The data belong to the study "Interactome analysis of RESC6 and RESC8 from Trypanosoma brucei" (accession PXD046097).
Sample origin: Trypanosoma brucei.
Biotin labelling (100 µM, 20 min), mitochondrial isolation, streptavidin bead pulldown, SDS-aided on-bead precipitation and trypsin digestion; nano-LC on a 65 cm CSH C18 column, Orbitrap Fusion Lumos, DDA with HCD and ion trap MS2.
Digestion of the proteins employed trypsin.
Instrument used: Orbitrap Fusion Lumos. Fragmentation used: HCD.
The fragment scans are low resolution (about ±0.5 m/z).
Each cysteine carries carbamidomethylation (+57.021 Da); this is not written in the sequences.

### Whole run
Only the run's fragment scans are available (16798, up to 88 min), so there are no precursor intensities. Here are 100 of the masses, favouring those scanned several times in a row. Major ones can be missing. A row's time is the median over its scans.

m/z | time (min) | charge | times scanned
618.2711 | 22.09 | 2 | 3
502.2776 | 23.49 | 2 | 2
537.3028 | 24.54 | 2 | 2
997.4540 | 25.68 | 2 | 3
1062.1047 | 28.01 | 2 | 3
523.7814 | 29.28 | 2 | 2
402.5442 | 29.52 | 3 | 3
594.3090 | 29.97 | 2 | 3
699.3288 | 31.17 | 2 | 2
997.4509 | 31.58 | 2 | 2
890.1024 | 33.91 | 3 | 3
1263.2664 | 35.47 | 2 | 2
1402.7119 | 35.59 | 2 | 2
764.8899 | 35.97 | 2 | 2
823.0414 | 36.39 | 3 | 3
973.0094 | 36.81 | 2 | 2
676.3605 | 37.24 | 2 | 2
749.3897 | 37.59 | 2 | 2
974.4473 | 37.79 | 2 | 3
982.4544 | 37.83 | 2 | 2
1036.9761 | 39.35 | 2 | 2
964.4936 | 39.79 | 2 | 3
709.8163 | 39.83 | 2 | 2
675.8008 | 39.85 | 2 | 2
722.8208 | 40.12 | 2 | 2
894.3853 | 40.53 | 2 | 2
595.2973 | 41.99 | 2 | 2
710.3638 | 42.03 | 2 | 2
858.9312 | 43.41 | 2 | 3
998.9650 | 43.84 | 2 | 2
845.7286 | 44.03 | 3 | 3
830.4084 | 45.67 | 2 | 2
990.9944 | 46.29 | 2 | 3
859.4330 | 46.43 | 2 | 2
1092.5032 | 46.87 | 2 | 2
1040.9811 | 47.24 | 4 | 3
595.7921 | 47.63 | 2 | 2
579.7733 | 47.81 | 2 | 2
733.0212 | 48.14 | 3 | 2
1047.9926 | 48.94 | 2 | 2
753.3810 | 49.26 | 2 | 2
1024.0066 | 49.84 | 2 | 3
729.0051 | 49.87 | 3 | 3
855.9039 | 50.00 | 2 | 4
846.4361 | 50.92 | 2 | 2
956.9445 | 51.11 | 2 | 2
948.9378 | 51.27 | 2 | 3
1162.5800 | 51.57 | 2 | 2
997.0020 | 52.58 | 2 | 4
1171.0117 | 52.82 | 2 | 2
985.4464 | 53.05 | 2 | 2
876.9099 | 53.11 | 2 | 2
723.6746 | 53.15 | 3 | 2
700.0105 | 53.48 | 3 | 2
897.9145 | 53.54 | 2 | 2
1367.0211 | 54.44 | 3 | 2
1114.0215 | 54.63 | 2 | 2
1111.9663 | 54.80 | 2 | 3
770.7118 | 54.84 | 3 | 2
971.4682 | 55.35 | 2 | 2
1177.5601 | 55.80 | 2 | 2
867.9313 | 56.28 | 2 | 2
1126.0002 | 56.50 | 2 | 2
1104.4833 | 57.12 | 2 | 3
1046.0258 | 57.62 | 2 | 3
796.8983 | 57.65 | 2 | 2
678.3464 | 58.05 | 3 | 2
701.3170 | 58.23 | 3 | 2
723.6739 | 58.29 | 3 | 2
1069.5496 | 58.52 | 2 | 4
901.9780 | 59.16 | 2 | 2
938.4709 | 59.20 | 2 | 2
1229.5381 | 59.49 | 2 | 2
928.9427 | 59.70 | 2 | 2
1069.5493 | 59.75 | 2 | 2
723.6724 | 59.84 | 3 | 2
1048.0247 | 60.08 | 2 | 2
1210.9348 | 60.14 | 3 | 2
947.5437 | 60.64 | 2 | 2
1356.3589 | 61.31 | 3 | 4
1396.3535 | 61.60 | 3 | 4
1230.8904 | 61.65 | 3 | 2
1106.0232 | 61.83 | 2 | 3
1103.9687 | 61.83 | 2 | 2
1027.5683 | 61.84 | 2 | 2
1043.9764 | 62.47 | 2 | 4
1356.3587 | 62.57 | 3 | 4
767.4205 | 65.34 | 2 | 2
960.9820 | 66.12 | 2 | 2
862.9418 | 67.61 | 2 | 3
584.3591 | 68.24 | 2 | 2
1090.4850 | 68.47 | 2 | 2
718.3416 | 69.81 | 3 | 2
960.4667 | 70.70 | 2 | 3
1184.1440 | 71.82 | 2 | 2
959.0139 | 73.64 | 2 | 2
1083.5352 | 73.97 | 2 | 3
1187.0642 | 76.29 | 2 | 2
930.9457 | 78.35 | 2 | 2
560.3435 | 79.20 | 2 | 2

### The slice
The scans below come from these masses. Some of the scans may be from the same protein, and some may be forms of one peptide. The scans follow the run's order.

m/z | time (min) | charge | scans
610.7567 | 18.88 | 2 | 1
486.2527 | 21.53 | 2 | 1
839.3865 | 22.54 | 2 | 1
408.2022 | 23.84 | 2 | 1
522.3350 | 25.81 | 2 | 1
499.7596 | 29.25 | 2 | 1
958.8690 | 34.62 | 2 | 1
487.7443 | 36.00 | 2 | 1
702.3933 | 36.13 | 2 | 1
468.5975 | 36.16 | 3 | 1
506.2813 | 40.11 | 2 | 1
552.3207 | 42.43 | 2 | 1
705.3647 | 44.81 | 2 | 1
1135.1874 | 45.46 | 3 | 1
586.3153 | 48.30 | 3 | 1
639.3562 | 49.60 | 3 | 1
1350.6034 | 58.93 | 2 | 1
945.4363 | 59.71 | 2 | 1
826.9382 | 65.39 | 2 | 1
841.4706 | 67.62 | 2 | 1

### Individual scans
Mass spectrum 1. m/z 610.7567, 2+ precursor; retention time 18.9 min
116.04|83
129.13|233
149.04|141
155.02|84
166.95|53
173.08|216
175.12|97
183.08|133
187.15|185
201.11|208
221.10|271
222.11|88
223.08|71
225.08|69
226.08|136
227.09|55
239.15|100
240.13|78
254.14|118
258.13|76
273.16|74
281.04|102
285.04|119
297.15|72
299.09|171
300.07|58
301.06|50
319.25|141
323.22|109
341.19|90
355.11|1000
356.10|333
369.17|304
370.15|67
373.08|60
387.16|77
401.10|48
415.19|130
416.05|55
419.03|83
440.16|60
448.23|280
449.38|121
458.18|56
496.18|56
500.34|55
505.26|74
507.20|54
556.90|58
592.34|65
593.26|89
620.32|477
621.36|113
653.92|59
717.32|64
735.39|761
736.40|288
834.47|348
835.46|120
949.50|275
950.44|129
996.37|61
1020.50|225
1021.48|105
Top hit: EAADVDGDEGSR
P(correct): 99%
Fragment annotation:
175.12: y1
319.25: y3
448.23: y4
620.32: y6
735.39: y7
834.47: y8
949.50: y9
1020.50: y10
201.11: b2
387.16: b4
717.32: y7-H2O
183.08: b2-H2O
254.14: b3-H2O
369.17: b4-H2O
173.08: a2
621.36: y6 M+1
736.40: y7 M+1
835.46: y8 M+1
950.44: y9 M+1
1021.48: y10 M+1

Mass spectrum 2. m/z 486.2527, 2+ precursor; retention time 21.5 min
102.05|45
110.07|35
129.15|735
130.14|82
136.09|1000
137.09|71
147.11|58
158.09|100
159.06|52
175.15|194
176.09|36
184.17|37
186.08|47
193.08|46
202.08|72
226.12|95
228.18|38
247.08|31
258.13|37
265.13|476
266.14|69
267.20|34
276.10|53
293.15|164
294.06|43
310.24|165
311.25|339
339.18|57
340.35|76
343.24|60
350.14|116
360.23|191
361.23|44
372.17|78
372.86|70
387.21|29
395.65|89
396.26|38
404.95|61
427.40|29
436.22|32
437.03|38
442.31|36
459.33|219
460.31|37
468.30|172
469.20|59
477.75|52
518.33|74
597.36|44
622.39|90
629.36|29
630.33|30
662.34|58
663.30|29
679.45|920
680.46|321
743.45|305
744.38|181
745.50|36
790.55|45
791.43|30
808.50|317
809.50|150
Top hit: YEGYVGKR
P(correct): 99%
Fragment annotation:
175.15: y1
360.23: y3
459.33: y4
622.39: y5
679.45: y6
808.50: y7
293.15: b2
350.14: b3
158.09: y1-NH3
343.24: y3-NH3
442.31: y4-NH3
662.34: y6-NH3
265.13: a2
361.23: y3 M+1
460.31: y4 M+1
663.30: y6-NH3 M+1
680.46: y6 M+1
809.50: y7 M+1

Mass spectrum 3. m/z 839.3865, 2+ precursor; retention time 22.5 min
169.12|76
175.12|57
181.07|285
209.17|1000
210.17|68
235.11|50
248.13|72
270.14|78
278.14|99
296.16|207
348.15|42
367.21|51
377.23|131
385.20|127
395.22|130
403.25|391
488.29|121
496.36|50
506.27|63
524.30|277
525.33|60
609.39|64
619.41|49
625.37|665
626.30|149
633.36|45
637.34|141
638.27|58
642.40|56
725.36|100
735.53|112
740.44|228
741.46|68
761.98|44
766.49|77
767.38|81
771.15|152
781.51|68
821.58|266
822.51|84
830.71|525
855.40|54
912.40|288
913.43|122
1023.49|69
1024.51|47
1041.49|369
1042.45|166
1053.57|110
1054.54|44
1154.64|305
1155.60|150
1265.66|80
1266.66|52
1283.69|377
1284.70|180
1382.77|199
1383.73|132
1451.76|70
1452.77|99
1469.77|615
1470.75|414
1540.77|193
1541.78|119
Top hit: HASVEIEGDDHGANAR
P(correct): 99%
Fragment annotation:
175.12: y1
488.29: y5
625.37: y6
740.44: y7
855.40: y8
912.40: y9
1041.49: y10
1154.64: y11
1283.69: y12
642.40: y12++
1382.77: y13
1469.77: y14
735.53: y14++
1540.77: y15
771.15: y15++
209.17: b2
296.16: b3
395.22: b4
524.30: b5
637.34: b6
766.49: b7
1053.57: b10
1023.49: y10-H2O
1265.66: y12-H2O
633.36: y12-H2O++
1451.76: y14-H2O
1452.77: y14-NH3
761.98: y15-H2O++
278.14: b3-H2O
377.23: b4-H2O
506.27: b5-H2O
619.41: b6-H2O
403.25: b8-H2O++
181.07: a2
367.21: a4
496.36: a5
609.39: a6
830.71: parent-H2O++
525.33: b5 M+1
626.30: y6 M+1
638.27: b6 M+1
741.46: y7 M+1
913.43: y9 M+1
1042.45: y10 M+1
1054.54: b10 M+1
1155.60: y11 M+1
1284.70: y12 M+1
1383.73: y13 M+1
1470.75: y14 M+1
1541.78: y15 M+1

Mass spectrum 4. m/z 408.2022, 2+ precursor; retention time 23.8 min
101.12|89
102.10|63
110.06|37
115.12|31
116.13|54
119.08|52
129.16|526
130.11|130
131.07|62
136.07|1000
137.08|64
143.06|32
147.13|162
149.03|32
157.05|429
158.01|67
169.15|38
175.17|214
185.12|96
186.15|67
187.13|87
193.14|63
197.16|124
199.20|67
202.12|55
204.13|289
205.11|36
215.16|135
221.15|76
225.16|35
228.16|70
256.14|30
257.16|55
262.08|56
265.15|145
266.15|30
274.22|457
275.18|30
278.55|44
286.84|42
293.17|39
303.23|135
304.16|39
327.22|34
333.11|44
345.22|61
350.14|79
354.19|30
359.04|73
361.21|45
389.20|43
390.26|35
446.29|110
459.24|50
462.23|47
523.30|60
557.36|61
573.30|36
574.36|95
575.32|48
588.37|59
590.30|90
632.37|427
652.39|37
Relative to scan 2, the neutral mass is about 156.10 Da lighter. The peaks in common include that scan's b2 and b3. Moved by the same mass: that scan's y3 to 204.13 (y2 here), y4 to 303.23 (y3 here), y6 to 523.30 (y5 here), y7 to 652.39 (y6 here).
Top hit: YEGYVGK
P(correct): 98%
Fragment annotation:
147.13: y1
204.13: y2
303.23: y3
523.30: y5
652.39: y6
293.17: b2
350.14: b3
129.16: y1-H2O
187.13: y2-NH3
265.15: a2

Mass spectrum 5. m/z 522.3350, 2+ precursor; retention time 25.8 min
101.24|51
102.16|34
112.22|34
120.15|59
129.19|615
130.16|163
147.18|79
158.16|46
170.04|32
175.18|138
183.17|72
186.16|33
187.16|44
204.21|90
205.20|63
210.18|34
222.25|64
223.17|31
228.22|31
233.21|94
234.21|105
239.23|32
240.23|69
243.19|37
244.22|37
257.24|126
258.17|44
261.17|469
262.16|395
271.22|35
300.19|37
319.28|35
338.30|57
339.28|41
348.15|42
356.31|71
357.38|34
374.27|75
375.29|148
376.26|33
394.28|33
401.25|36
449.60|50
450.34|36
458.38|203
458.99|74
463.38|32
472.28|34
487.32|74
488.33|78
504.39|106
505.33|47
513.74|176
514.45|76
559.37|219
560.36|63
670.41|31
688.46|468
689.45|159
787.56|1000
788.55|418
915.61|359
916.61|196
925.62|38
Top hit: KKVEASLLR
P(correct): 99%
Fragment annotation:
175.18: y1
401.25: y3
488.33: y4
559.37: y5
688.46: y6
787.56: y7
394.28: y7++
915.61: y8
458.38: y8++
257.24: b2
356.31: b3
158.16: y1-NH3
670.41: y6-H2O
239.23: b2-H2O
240.23: b2-NH3
338.30: b3-H2O
234.21: b4-H2O++
101.24: a1
560.36: y5 M+1
689.45: y6 M+1
788.55: y7 M+1
916.61: y8 M+1

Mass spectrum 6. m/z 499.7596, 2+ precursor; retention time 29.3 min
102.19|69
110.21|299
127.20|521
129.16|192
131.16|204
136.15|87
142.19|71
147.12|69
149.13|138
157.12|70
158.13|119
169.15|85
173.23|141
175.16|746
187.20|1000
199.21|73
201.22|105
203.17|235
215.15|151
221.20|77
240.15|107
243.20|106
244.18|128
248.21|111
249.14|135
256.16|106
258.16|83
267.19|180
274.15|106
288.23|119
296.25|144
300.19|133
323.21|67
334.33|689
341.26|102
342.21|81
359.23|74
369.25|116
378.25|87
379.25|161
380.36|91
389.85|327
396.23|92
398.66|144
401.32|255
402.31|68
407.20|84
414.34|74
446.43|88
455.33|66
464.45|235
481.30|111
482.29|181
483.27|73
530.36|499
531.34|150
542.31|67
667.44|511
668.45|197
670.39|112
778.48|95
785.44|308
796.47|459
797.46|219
Top hit: AMEHELLR
P(correct): 99%
Fragment annotation:
288.23: y2
401.32: y3
530.36: y4
667.44: y5
334.33: y5++
796.47: y6
464.45: y7++
203.17: b2
157.12: y1-H2O
158.13: y1-NH3
778.48: y6-H2O
455.33: y7-H2O++
175.16: y1 or a2
110.21: immonium H
402.31: y3 M+1
531.34: y4 M+1
668.45: y5 M+1
797.46: y6 M+1

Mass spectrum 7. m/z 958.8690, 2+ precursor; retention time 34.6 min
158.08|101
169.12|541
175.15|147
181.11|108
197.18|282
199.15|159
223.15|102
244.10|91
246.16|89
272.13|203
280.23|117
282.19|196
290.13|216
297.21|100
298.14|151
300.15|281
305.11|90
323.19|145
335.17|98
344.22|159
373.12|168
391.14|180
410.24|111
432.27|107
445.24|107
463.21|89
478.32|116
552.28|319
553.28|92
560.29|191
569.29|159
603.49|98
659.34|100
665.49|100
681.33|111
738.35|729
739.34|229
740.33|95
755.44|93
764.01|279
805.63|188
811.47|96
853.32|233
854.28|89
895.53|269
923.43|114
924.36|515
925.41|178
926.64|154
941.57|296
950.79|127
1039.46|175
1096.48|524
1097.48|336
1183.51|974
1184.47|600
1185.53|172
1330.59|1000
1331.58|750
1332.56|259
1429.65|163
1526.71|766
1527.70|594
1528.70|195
Top hit: ECTPVFSGDADGEGCCR
P(correct): 99%
Fragment annotation:
175.15: y1
335.17: y2
552.28: y4
681.33: y5
738.35: y6
853.32: y7
924.36: y8
1039.46: y9
1096.48: y10
1183.51: y11
1330.59: y12
1429.65: y13
1526.71: y14
764.01: y14++
290.13: b2
391.14: b3
158.08: y1-NH3
478.32: y3-NH3
272.13: b2-H2O
373.12: b3-H2O
569.29: b5-H2O
553.28: y4 M+1
739.34: y6 M+1
854.28: y7 M+1
925.41: y8 M+1
1097.48: y10 M+1
1184.47: y11 M+1
1331.58: y12 M+1
1527.70: y14 M+1

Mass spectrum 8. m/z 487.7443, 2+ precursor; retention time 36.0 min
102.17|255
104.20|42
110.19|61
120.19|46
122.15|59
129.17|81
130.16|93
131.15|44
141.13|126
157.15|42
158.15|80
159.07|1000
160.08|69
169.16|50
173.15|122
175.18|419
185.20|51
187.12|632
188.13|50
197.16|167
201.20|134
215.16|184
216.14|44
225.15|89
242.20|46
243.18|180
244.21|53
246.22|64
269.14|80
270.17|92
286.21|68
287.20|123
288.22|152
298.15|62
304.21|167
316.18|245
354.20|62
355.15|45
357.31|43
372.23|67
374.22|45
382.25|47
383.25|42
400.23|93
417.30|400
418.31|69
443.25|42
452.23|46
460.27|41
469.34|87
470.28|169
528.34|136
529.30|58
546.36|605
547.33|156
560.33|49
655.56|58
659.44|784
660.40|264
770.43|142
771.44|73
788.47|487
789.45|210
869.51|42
Top hit: DAELELER
P(correct): 99%
Fragment annotation:
175.18: y1
304.21: y2
417.30: y3
546.36: y4
659.44: y5
788.47: y6
187.12: b2
316.18: b3
157.15: y1-H2O
158.15: y1-NH3
286.21: y2-H2O
287.20: y2-NH3
400.23: y3-NH3
528.34: y4-H2O
770.43: y6-H2O
169.16: b2-H2O
298.15: b3-H2O
159.07: a2
288.22: a3
418.31: y3 M+1
547.33: y4 M+1
660.40: y5 M+1
789.45: y6 M+1

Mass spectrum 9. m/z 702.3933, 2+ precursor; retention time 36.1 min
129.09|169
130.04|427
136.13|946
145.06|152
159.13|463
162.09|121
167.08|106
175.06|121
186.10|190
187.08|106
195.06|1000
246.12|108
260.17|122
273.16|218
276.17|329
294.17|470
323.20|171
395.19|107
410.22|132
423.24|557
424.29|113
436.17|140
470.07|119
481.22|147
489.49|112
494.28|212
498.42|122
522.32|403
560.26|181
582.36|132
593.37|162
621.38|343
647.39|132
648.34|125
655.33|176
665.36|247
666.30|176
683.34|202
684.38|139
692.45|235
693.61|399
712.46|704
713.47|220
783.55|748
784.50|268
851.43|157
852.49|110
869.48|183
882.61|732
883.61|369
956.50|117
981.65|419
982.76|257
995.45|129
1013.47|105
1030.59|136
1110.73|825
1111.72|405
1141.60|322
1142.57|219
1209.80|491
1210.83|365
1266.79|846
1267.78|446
Top hit: HGVEVVAPLQQAR
P(correct): 99%
Fragment annotation:
175.06: y1
246.12: y2
712.46: y6
783.55: y7
882.61: y8
981.65: y9
1110.73: y10
1209.80: y11
1266.79: y12
195.06: b2
294.17: b3
423.24: b4
522.32: b5
621.38: b6
692.45: b7
1030.59: b10
276.17: b3-H2O
167.08: a2
494.28: a5
593.37: a6
395.19: a4 or b8++
693.61: parent-H2O++
424.29: b4 M+1
713.47: y6 M+1
784.50: y7 M+1
883.61: y8 M+1
982.76: y9 M+1
1111.72: y10 M+1
1210.83: y11 M+1
1267.78: y12 M+1

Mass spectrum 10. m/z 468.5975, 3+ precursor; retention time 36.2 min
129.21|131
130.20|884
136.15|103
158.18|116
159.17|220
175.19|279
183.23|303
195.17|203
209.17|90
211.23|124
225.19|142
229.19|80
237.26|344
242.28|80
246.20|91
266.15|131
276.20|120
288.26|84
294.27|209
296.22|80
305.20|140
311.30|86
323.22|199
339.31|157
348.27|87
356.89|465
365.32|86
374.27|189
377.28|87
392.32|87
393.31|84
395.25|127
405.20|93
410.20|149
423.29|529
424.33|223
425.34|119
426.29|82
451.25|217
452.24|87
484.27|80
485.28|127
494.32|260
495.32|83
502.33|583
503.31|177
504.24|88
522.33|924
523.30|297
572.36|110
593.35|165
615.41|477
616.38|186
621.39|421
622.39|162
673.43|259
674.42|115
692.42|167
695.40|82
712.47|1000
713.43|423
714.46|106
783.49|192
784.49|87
Same neutral mass as scan 9, at another charge and at about the same time. The peaks in common include scan 9's b4, b5, b6, b7, y1, y2, y6 and y7.
Top hit: HGVEVVAPLQQAR
P(correct): 99%
Fragment annotation:
175.19: y1
246.20: y2
374.27: y3
502.33: y4
615.41: y5
712.47: y6
356.89: y6++
783.49: y7
392.32: y7++
195.17: b2
294.27: b3
423.29: b4
522.33: b5
621.39: b6
311.30: b6++
692.42: b7
158.18: y1-NH3
229.19: y2-NH3
484.27: y4-H2O
485.28: y4-NH3
276.20: b3-H2O
405.20: b4-H2O
494.32: a5
395.25: b8++ or a4
503.31: y4 M+1
523.30: b5 M+1
616.38: y5 M+1
622.39: b6 M+1
713.43: y6 M+1
784.49: y7 M+1

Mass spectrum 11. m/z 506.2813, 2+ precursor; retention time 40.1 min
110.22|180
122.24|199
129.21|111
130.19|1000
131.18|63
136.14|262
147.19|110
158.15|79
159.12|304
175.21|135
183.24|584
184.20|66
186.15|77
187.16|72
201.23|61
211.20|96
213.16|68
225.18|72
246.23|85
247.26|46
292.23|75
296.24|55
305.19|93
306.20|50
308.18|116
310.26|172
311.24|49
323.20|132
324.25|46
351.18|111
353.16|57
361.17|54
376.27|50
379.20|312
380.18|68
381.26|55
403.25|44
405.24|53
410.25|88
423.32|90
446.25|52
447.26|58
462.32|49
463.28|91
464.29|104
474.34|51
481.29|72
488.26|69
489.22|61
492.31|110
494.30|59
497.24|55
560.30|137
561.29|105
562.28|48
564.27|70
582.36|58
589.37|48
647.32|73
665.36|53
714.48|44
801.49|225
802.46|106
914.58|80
Top hit: PISGYALYK
P(correct): 99%
Fragment annotation:
147.19: y1
310.26: y2
423.32: y3
494.30: y4
714.48: y6
801.49: y7
914.58: y8
211.20: b2
589.37: b6
129.21: y1-H2O
130.19: y1-NH3
292.23: y2-H2O
405.24: y3-H2O
183.24: a2
136.14: immonium Y
802.46: y7 M+1

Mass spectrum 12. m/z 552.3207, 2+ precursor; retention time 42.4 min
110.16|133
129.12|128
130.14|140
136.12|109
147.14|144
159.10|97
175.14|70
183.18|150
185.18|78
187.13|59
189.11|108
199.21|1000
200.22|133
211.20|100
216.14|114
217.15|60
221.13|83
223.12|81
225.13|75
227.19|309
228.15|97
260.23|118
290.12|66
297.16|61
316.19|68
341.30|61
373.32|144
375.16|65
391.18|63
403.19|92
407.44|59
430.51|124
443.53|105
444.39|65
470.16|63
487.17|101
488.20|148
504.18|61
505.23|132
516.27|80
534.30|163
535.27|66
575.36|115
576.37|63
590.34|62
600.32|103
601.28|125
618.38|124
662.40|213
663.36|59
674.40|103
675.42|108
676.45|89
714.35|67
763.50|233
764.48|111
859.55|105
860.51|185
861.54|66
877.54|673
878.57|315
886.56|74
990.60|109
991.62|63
Top hit: LLNTSSDLIK
P(correct): 99%
Fragment annotation:
147.14: y1
260.23: y2
373.32: y3
488.20: y4
575.36: y5
662.40: y6
763.50: y7
877.54: y8
990.60: y9
227.19: b2
341.30: b3
129.12: y1-H2O
130.14: y1-NH3
860.51: y8-NH3
714.35: b7-NH3
199.21: a2
663.36: y6 M+1
764.48: y7 M+1
861.54: y8-NH3 M+1
878.57: y8 M+1
991.62: y9 M+1

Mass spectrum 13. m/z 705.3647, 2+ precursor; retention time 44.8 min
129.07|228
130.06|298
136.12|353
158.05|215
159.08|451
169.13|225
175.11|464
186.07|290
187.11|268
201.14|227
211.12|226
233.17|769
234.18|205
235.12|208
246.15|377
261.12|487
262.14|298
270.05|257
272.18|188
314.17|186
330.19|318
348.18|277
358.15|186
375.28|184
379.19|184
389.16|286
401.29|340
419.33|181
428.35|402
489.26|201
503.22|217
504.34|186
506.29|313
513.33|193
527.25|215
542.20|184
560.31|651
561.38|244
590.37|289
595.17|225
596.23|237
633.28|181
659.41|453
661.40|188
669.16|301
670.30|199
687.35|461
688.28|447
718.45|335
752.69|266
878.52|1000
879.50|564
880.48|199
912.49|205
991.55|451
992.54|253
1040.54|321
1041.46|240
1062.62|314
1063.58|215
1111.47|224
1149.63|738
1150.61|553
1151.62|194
Top hit: FLSAICQTNISR
P(correct): 99%
Fragment annotation:
175.11: y1
375.28: y3
489.26: y4
590.37: y5
718.45: y6
878.52: y7
991.55: y8
1062.62: y9
1149.63: y10
261.12: b2
348.18: b3
419.33: b4
158.05: y1-NH3
330.19: b3-H2O
401.29: b4-H2O
233.17: a2
879.50: y7 M+1
992.54: y8 M+1
1063.58: y9 M+1
1150.61: y10 M+1

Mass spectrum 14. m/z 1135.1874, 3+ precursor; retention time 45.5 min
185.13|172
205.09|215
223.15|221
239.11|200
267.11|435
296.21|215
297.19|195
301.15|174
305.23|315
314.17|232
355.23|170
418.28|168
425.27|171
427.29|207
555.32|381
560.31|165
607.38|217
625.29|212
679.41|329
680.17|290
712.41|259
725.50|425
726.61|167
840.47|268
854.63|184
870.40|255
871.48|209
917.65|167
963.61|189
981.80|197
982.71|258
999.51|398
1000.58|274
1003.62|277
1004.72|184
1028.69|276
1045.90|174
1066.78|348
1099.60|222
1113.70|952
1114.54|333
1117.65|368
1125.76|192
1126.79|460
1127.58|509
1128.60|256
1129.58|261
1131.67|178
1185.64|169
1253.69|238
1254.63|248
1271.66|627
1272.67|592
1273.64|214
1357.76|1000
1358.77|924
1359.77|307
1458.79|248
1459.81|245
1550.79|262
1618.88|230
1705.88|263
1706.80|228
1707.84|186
Top hit: HESASLSSAEQGSPSELSCTPEQYDGLHLASK isolated at M+1
P(correct): 85%
Fragment annotation:
305.23: y3
418.28: y4
555.32: y5
725.50: y7
1003.62: y9
1131.67: y10
1357.76: y12
1458.79: y13
1618.88: y14
1705.88: y15
1066.78: y19++
267.11: b2
425.27: b4
625.29: b6
712.41: b7
870.40: b9
999.51: b10
1127.58: b11
1271.66: b13
1253.69: b13-H2O
1254.63: b13-NH3
239.11: a2
1099.60: a11
607.38: b6-H2O or y16+++
679.41: y12++ or y18+++
840.47: y8 or b17-H2O++
726.61: y7 M+1
1000.58: b10 M+1
1004.72: y9 M+1
1128.60: b11 M+1
1272.67: b13 M+1
1358.77: y12 M+1
1459.81: y13 M+1
1706.80: y15 M+1

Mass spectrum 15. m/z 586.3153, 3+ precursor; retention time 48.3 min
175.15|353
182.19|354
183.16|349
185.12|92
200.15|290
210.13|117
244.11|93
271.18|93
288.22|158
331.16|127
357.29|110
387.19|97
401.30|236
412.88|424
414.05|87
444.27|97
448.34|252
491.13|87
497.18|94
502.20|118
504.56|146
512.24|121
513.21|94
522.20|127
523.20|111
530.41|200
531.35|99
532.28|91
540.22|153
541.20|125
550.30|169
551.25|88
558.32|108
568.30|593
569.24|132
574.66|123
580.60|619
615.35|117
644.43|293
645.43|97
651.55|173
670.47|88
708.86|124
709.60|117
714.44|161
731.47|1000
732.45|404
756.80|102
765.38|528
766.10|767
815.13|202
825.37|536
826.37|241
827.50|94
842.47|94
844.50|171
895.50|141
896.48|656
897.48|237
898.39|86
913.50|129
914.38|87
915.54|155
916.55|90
Top hit: QVLDRDDAISNELLR
P(correct): 99%
Fragment annotation:
175.15: y1
288.22: y2
401.30: y3
530.41: y4
644.43: y5
731.47: y6
844.50: y7
915.54: y8
651.55: y11++
708.86: y12++
765.38: y13++
815.13: y14++
842.47: b7
913.50: b8
271.18: y2-NH3
714.44: y6-NH3
210.13: b2-H2O
412.88: b7-H2O++
895.50: b8-H2O
448.34: b8-H2O++
200.15: a2
580.60: parent-H2O+++
645.43: y5 M+1
732.45: y6 M+1
914.38: b8 M+1
916.55: y8 M+1

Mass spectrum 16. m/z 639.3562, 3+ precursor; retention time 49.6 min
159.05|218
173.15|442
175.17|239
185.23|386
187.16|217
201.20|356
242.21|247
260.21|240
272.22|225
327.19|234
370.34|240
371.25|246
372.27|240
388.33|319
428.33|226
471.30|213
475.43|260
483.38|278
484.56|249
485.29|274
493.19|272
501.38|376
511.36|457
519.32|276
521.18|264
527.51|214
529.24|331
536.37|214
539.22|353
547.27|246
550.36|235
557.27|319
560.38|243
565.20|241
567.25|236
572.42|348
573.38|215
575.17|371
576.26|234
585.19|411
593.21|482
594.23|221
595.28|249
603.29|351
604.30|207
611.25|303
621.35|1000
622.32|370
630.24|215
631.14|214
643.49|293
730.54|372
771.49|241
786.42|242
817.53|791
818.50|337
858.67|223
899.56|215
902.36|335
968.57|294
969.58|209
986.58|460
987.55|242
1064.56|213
Top hit: LSDGREIQSLSSAAIQLK
P(correct): 99%
Fragment annotation:
260.21: y2
388.33: y3
501.38: y4
572.42: y5
643.49: y6
730.54: y7
817.53: y8
858.67: y16++
902.36: y17++
201.20: b2
529.24: b5
771.49: b7
899.56: b8
986.58: b9
550.36: b10++
242.21: y2-H2O
370.34: y3-H2O
371.25: y3-NH3
483.38: y4-H2O
511.36: b5-H2O
968.57: b9-H2O
173.15: a2
818.50: y8 M+1
969.58: b9-H2O M+1
987.55: b9 M+1

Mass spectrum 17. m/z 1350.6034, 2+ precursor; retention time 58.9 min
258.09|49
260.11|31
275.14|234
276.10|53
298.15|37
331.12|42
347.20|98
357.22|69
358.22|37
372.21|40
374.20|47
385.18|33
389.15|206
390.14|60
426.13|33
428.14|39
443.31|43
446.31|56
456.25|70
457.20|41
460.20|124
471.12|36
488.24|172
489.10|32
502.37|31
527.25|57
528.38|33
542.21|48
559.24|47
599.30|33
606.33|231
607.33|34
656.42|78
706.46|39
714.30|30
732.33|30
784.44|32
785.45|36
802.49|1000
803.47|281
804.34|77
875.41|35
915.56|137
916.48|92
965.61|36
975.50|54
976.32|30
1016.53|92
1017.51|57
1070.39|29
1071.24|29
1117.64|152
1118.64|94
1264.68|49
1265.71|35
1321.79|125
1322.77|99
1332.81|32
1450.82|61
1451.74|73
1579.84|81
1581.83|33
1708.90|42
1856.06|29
Top hit: NCNVAGDNFEEEGFTTLPVCVAEK
P(correct): 99%
Fragment annotation:
347.20: y3
446.31: y4
606.33: y5
802.49: y7
915.56: y8
1016.53: y9
1117.64: y10
1264.68: y11
1321.79: y12
1450.82: y13
1579.84: y14
1708.90: y15
1856.06: y16
275.14: b2
389.15: b3
488.24: b4
559.24: b5
784.44: y7-H2O
785.45: y7-NH3
258.09: b2-NH3
372.21: b3-NH3
471.12: b4-NH3
542.21: b5-NH3
599.30: b6-NH3
714.30: b7-NH3
975.50: b9-NH3
460.20: a4
390.14: b3 M+1
489.10: b4 M+1
607.33: y5 M+1
803.47: y7 M+1
916.48: y8 M+1
976.32: b9-NH3 M+1
1017.51: y9 M+1
1118.64: y10 M+1
1265.71: y11 M+1
1322.77: y12 M+1

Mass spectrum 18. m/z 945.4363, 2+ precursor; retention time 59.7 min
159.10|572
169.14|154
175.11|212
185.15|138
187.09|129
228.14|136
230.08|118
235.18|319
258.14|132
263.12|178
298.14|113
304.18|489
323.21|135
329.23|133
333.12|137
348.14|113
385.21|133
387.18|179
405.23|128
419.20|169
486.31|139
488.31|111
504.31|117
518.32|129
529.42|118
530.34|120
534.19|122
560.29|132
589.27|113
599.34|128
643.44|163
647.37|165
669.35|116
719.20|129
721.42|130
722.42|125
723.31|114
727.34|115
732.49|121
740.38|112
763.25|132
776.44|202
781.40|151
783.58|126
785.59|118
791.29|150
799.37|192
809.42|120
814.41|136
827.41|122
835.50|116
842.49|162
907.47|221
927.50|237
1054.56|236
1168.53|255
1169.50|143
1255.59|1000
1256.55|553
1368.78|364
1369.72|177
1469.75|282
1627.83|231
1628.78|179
Top hit: VYGTTISNFMELDDER
P(correct): 99%
Fragment annotation:
175.11: y1
304.18: y2
419.20: y3
534.19: y4
647.37: y5
776.44: y6
907.47: y7
1054.56: y8
1168.53: y9
1255.59: y10
1368.78: y11
1469.75: y12
1627.83: y14
814.41: y14++
263.12: b2
722.42: b7
504.31: b5-H2O
235.18: a2
1169.50: y9 M+1
1256.55: y10 M+1
1369.72: y11 M+1
1628.78: y14 M+1

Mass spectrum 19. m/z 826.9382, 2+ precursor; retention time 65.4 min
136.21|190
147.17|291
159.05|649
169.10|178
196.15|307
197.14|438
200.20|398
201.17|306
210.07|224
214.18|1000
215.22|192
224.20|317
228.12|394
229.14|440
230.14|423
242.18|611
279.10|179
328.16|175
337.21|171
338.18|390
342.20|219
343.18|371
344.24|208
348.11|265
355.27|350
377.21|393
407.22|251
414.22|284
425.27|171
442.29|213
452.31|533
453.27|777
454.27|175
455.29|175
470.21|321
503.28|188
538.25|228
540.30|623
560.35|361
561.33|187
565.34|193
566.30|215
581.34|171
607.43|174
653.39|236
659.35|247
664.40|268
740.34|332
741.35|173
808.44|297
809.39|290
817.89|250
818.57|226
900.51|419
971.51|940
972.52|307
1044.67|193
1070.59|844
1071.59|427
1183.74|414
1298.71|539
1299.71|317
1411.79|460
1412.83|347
Top hit: QLLDIVACSLYTEK
P(correct): 99%
Fragment annotation:
147.17: y1
377.21: y3
540.30: y4
653.39: y5
740.34: y6
900.51: y7
971.51: y8
1070.59: y9
1183.74: y10
1298.71: y11
1411.79: y12
242.18: b2
355.27: b3
470.21: b4
224.20: b2-H2O
337.21: b3-H2O
338.18: b3-NH3
452.31: b4-H2O
453.27: b4-NH3
565.34: b5-H2O
566.30: b5-NH3
664.40: b6-H2O
214.18: a2
442.29: a4
817.89: parent-H2O++
136.21: immonium Y
454.27: b4-NH3 M+1
741.35: y6 M+1
972.52: y8 M+1
1071.59: y9 M+1
1299.71: y11 M+1
1412.83: y12 M+1

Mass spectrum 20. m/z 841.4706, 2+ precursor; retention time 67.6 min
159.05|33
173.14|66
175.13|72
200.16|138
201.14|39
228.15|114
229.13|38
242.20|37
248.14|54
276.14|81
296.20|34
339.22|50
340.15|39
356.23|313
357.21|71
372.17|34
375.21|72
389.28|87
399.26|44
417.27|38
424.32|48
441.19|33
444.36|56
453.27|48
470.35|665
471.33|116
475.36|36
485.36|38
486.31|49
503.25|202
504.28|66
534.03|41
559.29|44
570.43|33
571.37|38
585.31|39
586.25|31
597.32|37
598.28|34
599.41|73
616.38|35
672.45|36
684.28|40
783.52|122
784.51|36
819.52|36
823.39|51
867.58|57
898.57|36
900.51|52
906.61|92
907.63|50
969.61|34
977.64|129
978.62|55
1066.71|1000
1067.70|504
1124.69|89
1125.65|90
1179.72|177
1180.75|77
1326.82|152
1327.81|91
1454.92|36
Top hit: NLQFLPADVVDPVVR
P(correct): 99%
Fragment annotation:
175.13: y1
470.35: y4
585.31: y5
783.52: y7
898.57: y8
969.61: y9
1066.71: y10
534.03: y10++
1179.72: y11
1326.82: y12
1454.92: y13
228.15: b2
356.23: b3
503.25: b4
616.38: b5
453.27: y4-NH3
339.22: b3-NH3
486.31: b4-NH3
599.41: b5-NH3
200.16: a2
475.36: a4
357.21: b3 M+1
471.33: y4 M+1
504.28: b4 M+1
1067.70: y10 M+1
1180.75: y11 M+1
1327.81: y12 M+1

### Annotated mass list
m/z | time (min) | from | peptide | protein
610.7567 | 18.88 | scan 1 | EAADVDGDEGSR | Uncharacterized protein (Q389K6)
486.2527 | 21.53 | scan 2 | YEGYVGKR | Uncharacterized protein (Q389K6)
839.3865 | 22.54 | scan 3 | HASVEIEGDDHGANAR | Uncharacterized protein (Q389K6)
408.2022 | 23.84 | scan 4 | YEGYVGK | Uncharacterized protein (Q389K6)
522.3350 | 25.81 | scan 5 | KKVEASLLR | Uncharacterized protein (Q389K6)
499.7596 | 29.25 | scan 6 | AMEHELLR | Uncharacterized protein (Q389K6)
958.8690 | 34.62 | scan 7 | ECTPVFSGDADGEGCCR | Uncharacterized protein (Q389K6)
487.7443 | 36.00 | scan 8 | DAELELER | Uncharacterized protein (Q389K6)
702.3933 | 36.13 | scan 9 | HGVEVVAPLQQAR | Uncharacterized protein (Q389K6)
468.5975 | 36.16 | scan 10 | HGVEVVAPLQQAR | Uncharacterized protein (Q389K6)
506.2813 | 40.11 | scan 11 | PISGYALYK | Uncharacterized protein (Q389K6)
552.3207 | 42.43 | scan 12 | LLNTSSDLIK | Uncharacterized protein (Q38A46)
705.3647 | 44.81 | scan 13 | FLSAICQTNISR | Uncharacterized protein (Q38A46)
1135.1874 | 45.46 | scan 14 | HESASLSSAEQGSPSELSCTPEQYDGLHLASK isolated at M+1 | Uncharacterized protein (Q389K6)
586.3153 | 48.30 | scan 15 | QVLDRDDAISNELLR | Uncharacterized protein (Q38A46)
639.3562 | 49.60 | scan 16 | LSDGREIQSLSSAAIQLK | Uncharacterized protein (Q389K6)
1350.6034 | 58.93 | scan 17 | NCNVAGDNFEEEGFTTLPVCVAEK | Uncharacterized protein (Q389K6)
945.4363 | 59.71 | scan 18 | VYGTTISNFMELDDER | Tb08.10K10.200
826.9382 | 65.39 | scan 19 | QLLDIVACSLYTEK | Heat shock protein, mitochondrial, putative (Q386P5)
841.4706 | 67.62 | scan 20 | NLQFLPADVVDPVVR | Uncharacterized protein (Q38A46)

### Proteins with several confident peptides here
- Scans 1, 2, 3, 4, 5, 6, 7, 8, 9, 10, 11, 14, 16 and 17: 13 peptides of Uncharacterized protein (Tb10.26.0630, Q389K6). These scans cover residues 260-267, 540-551, 554-566, 624-632, 682-697, 748-771, 781-798, 876-883, 905-912, 960-976, 984-1015 and 1345-1353 of its 1386 residues.
- Scans 12, 13, 15 and 20: 4 peptides of Uncharacterized protein (Tb10.6k15.1120, Q38A46). These scans cover residues 33-44, 131-145, 222-236 and 397-406 of its 957 residues.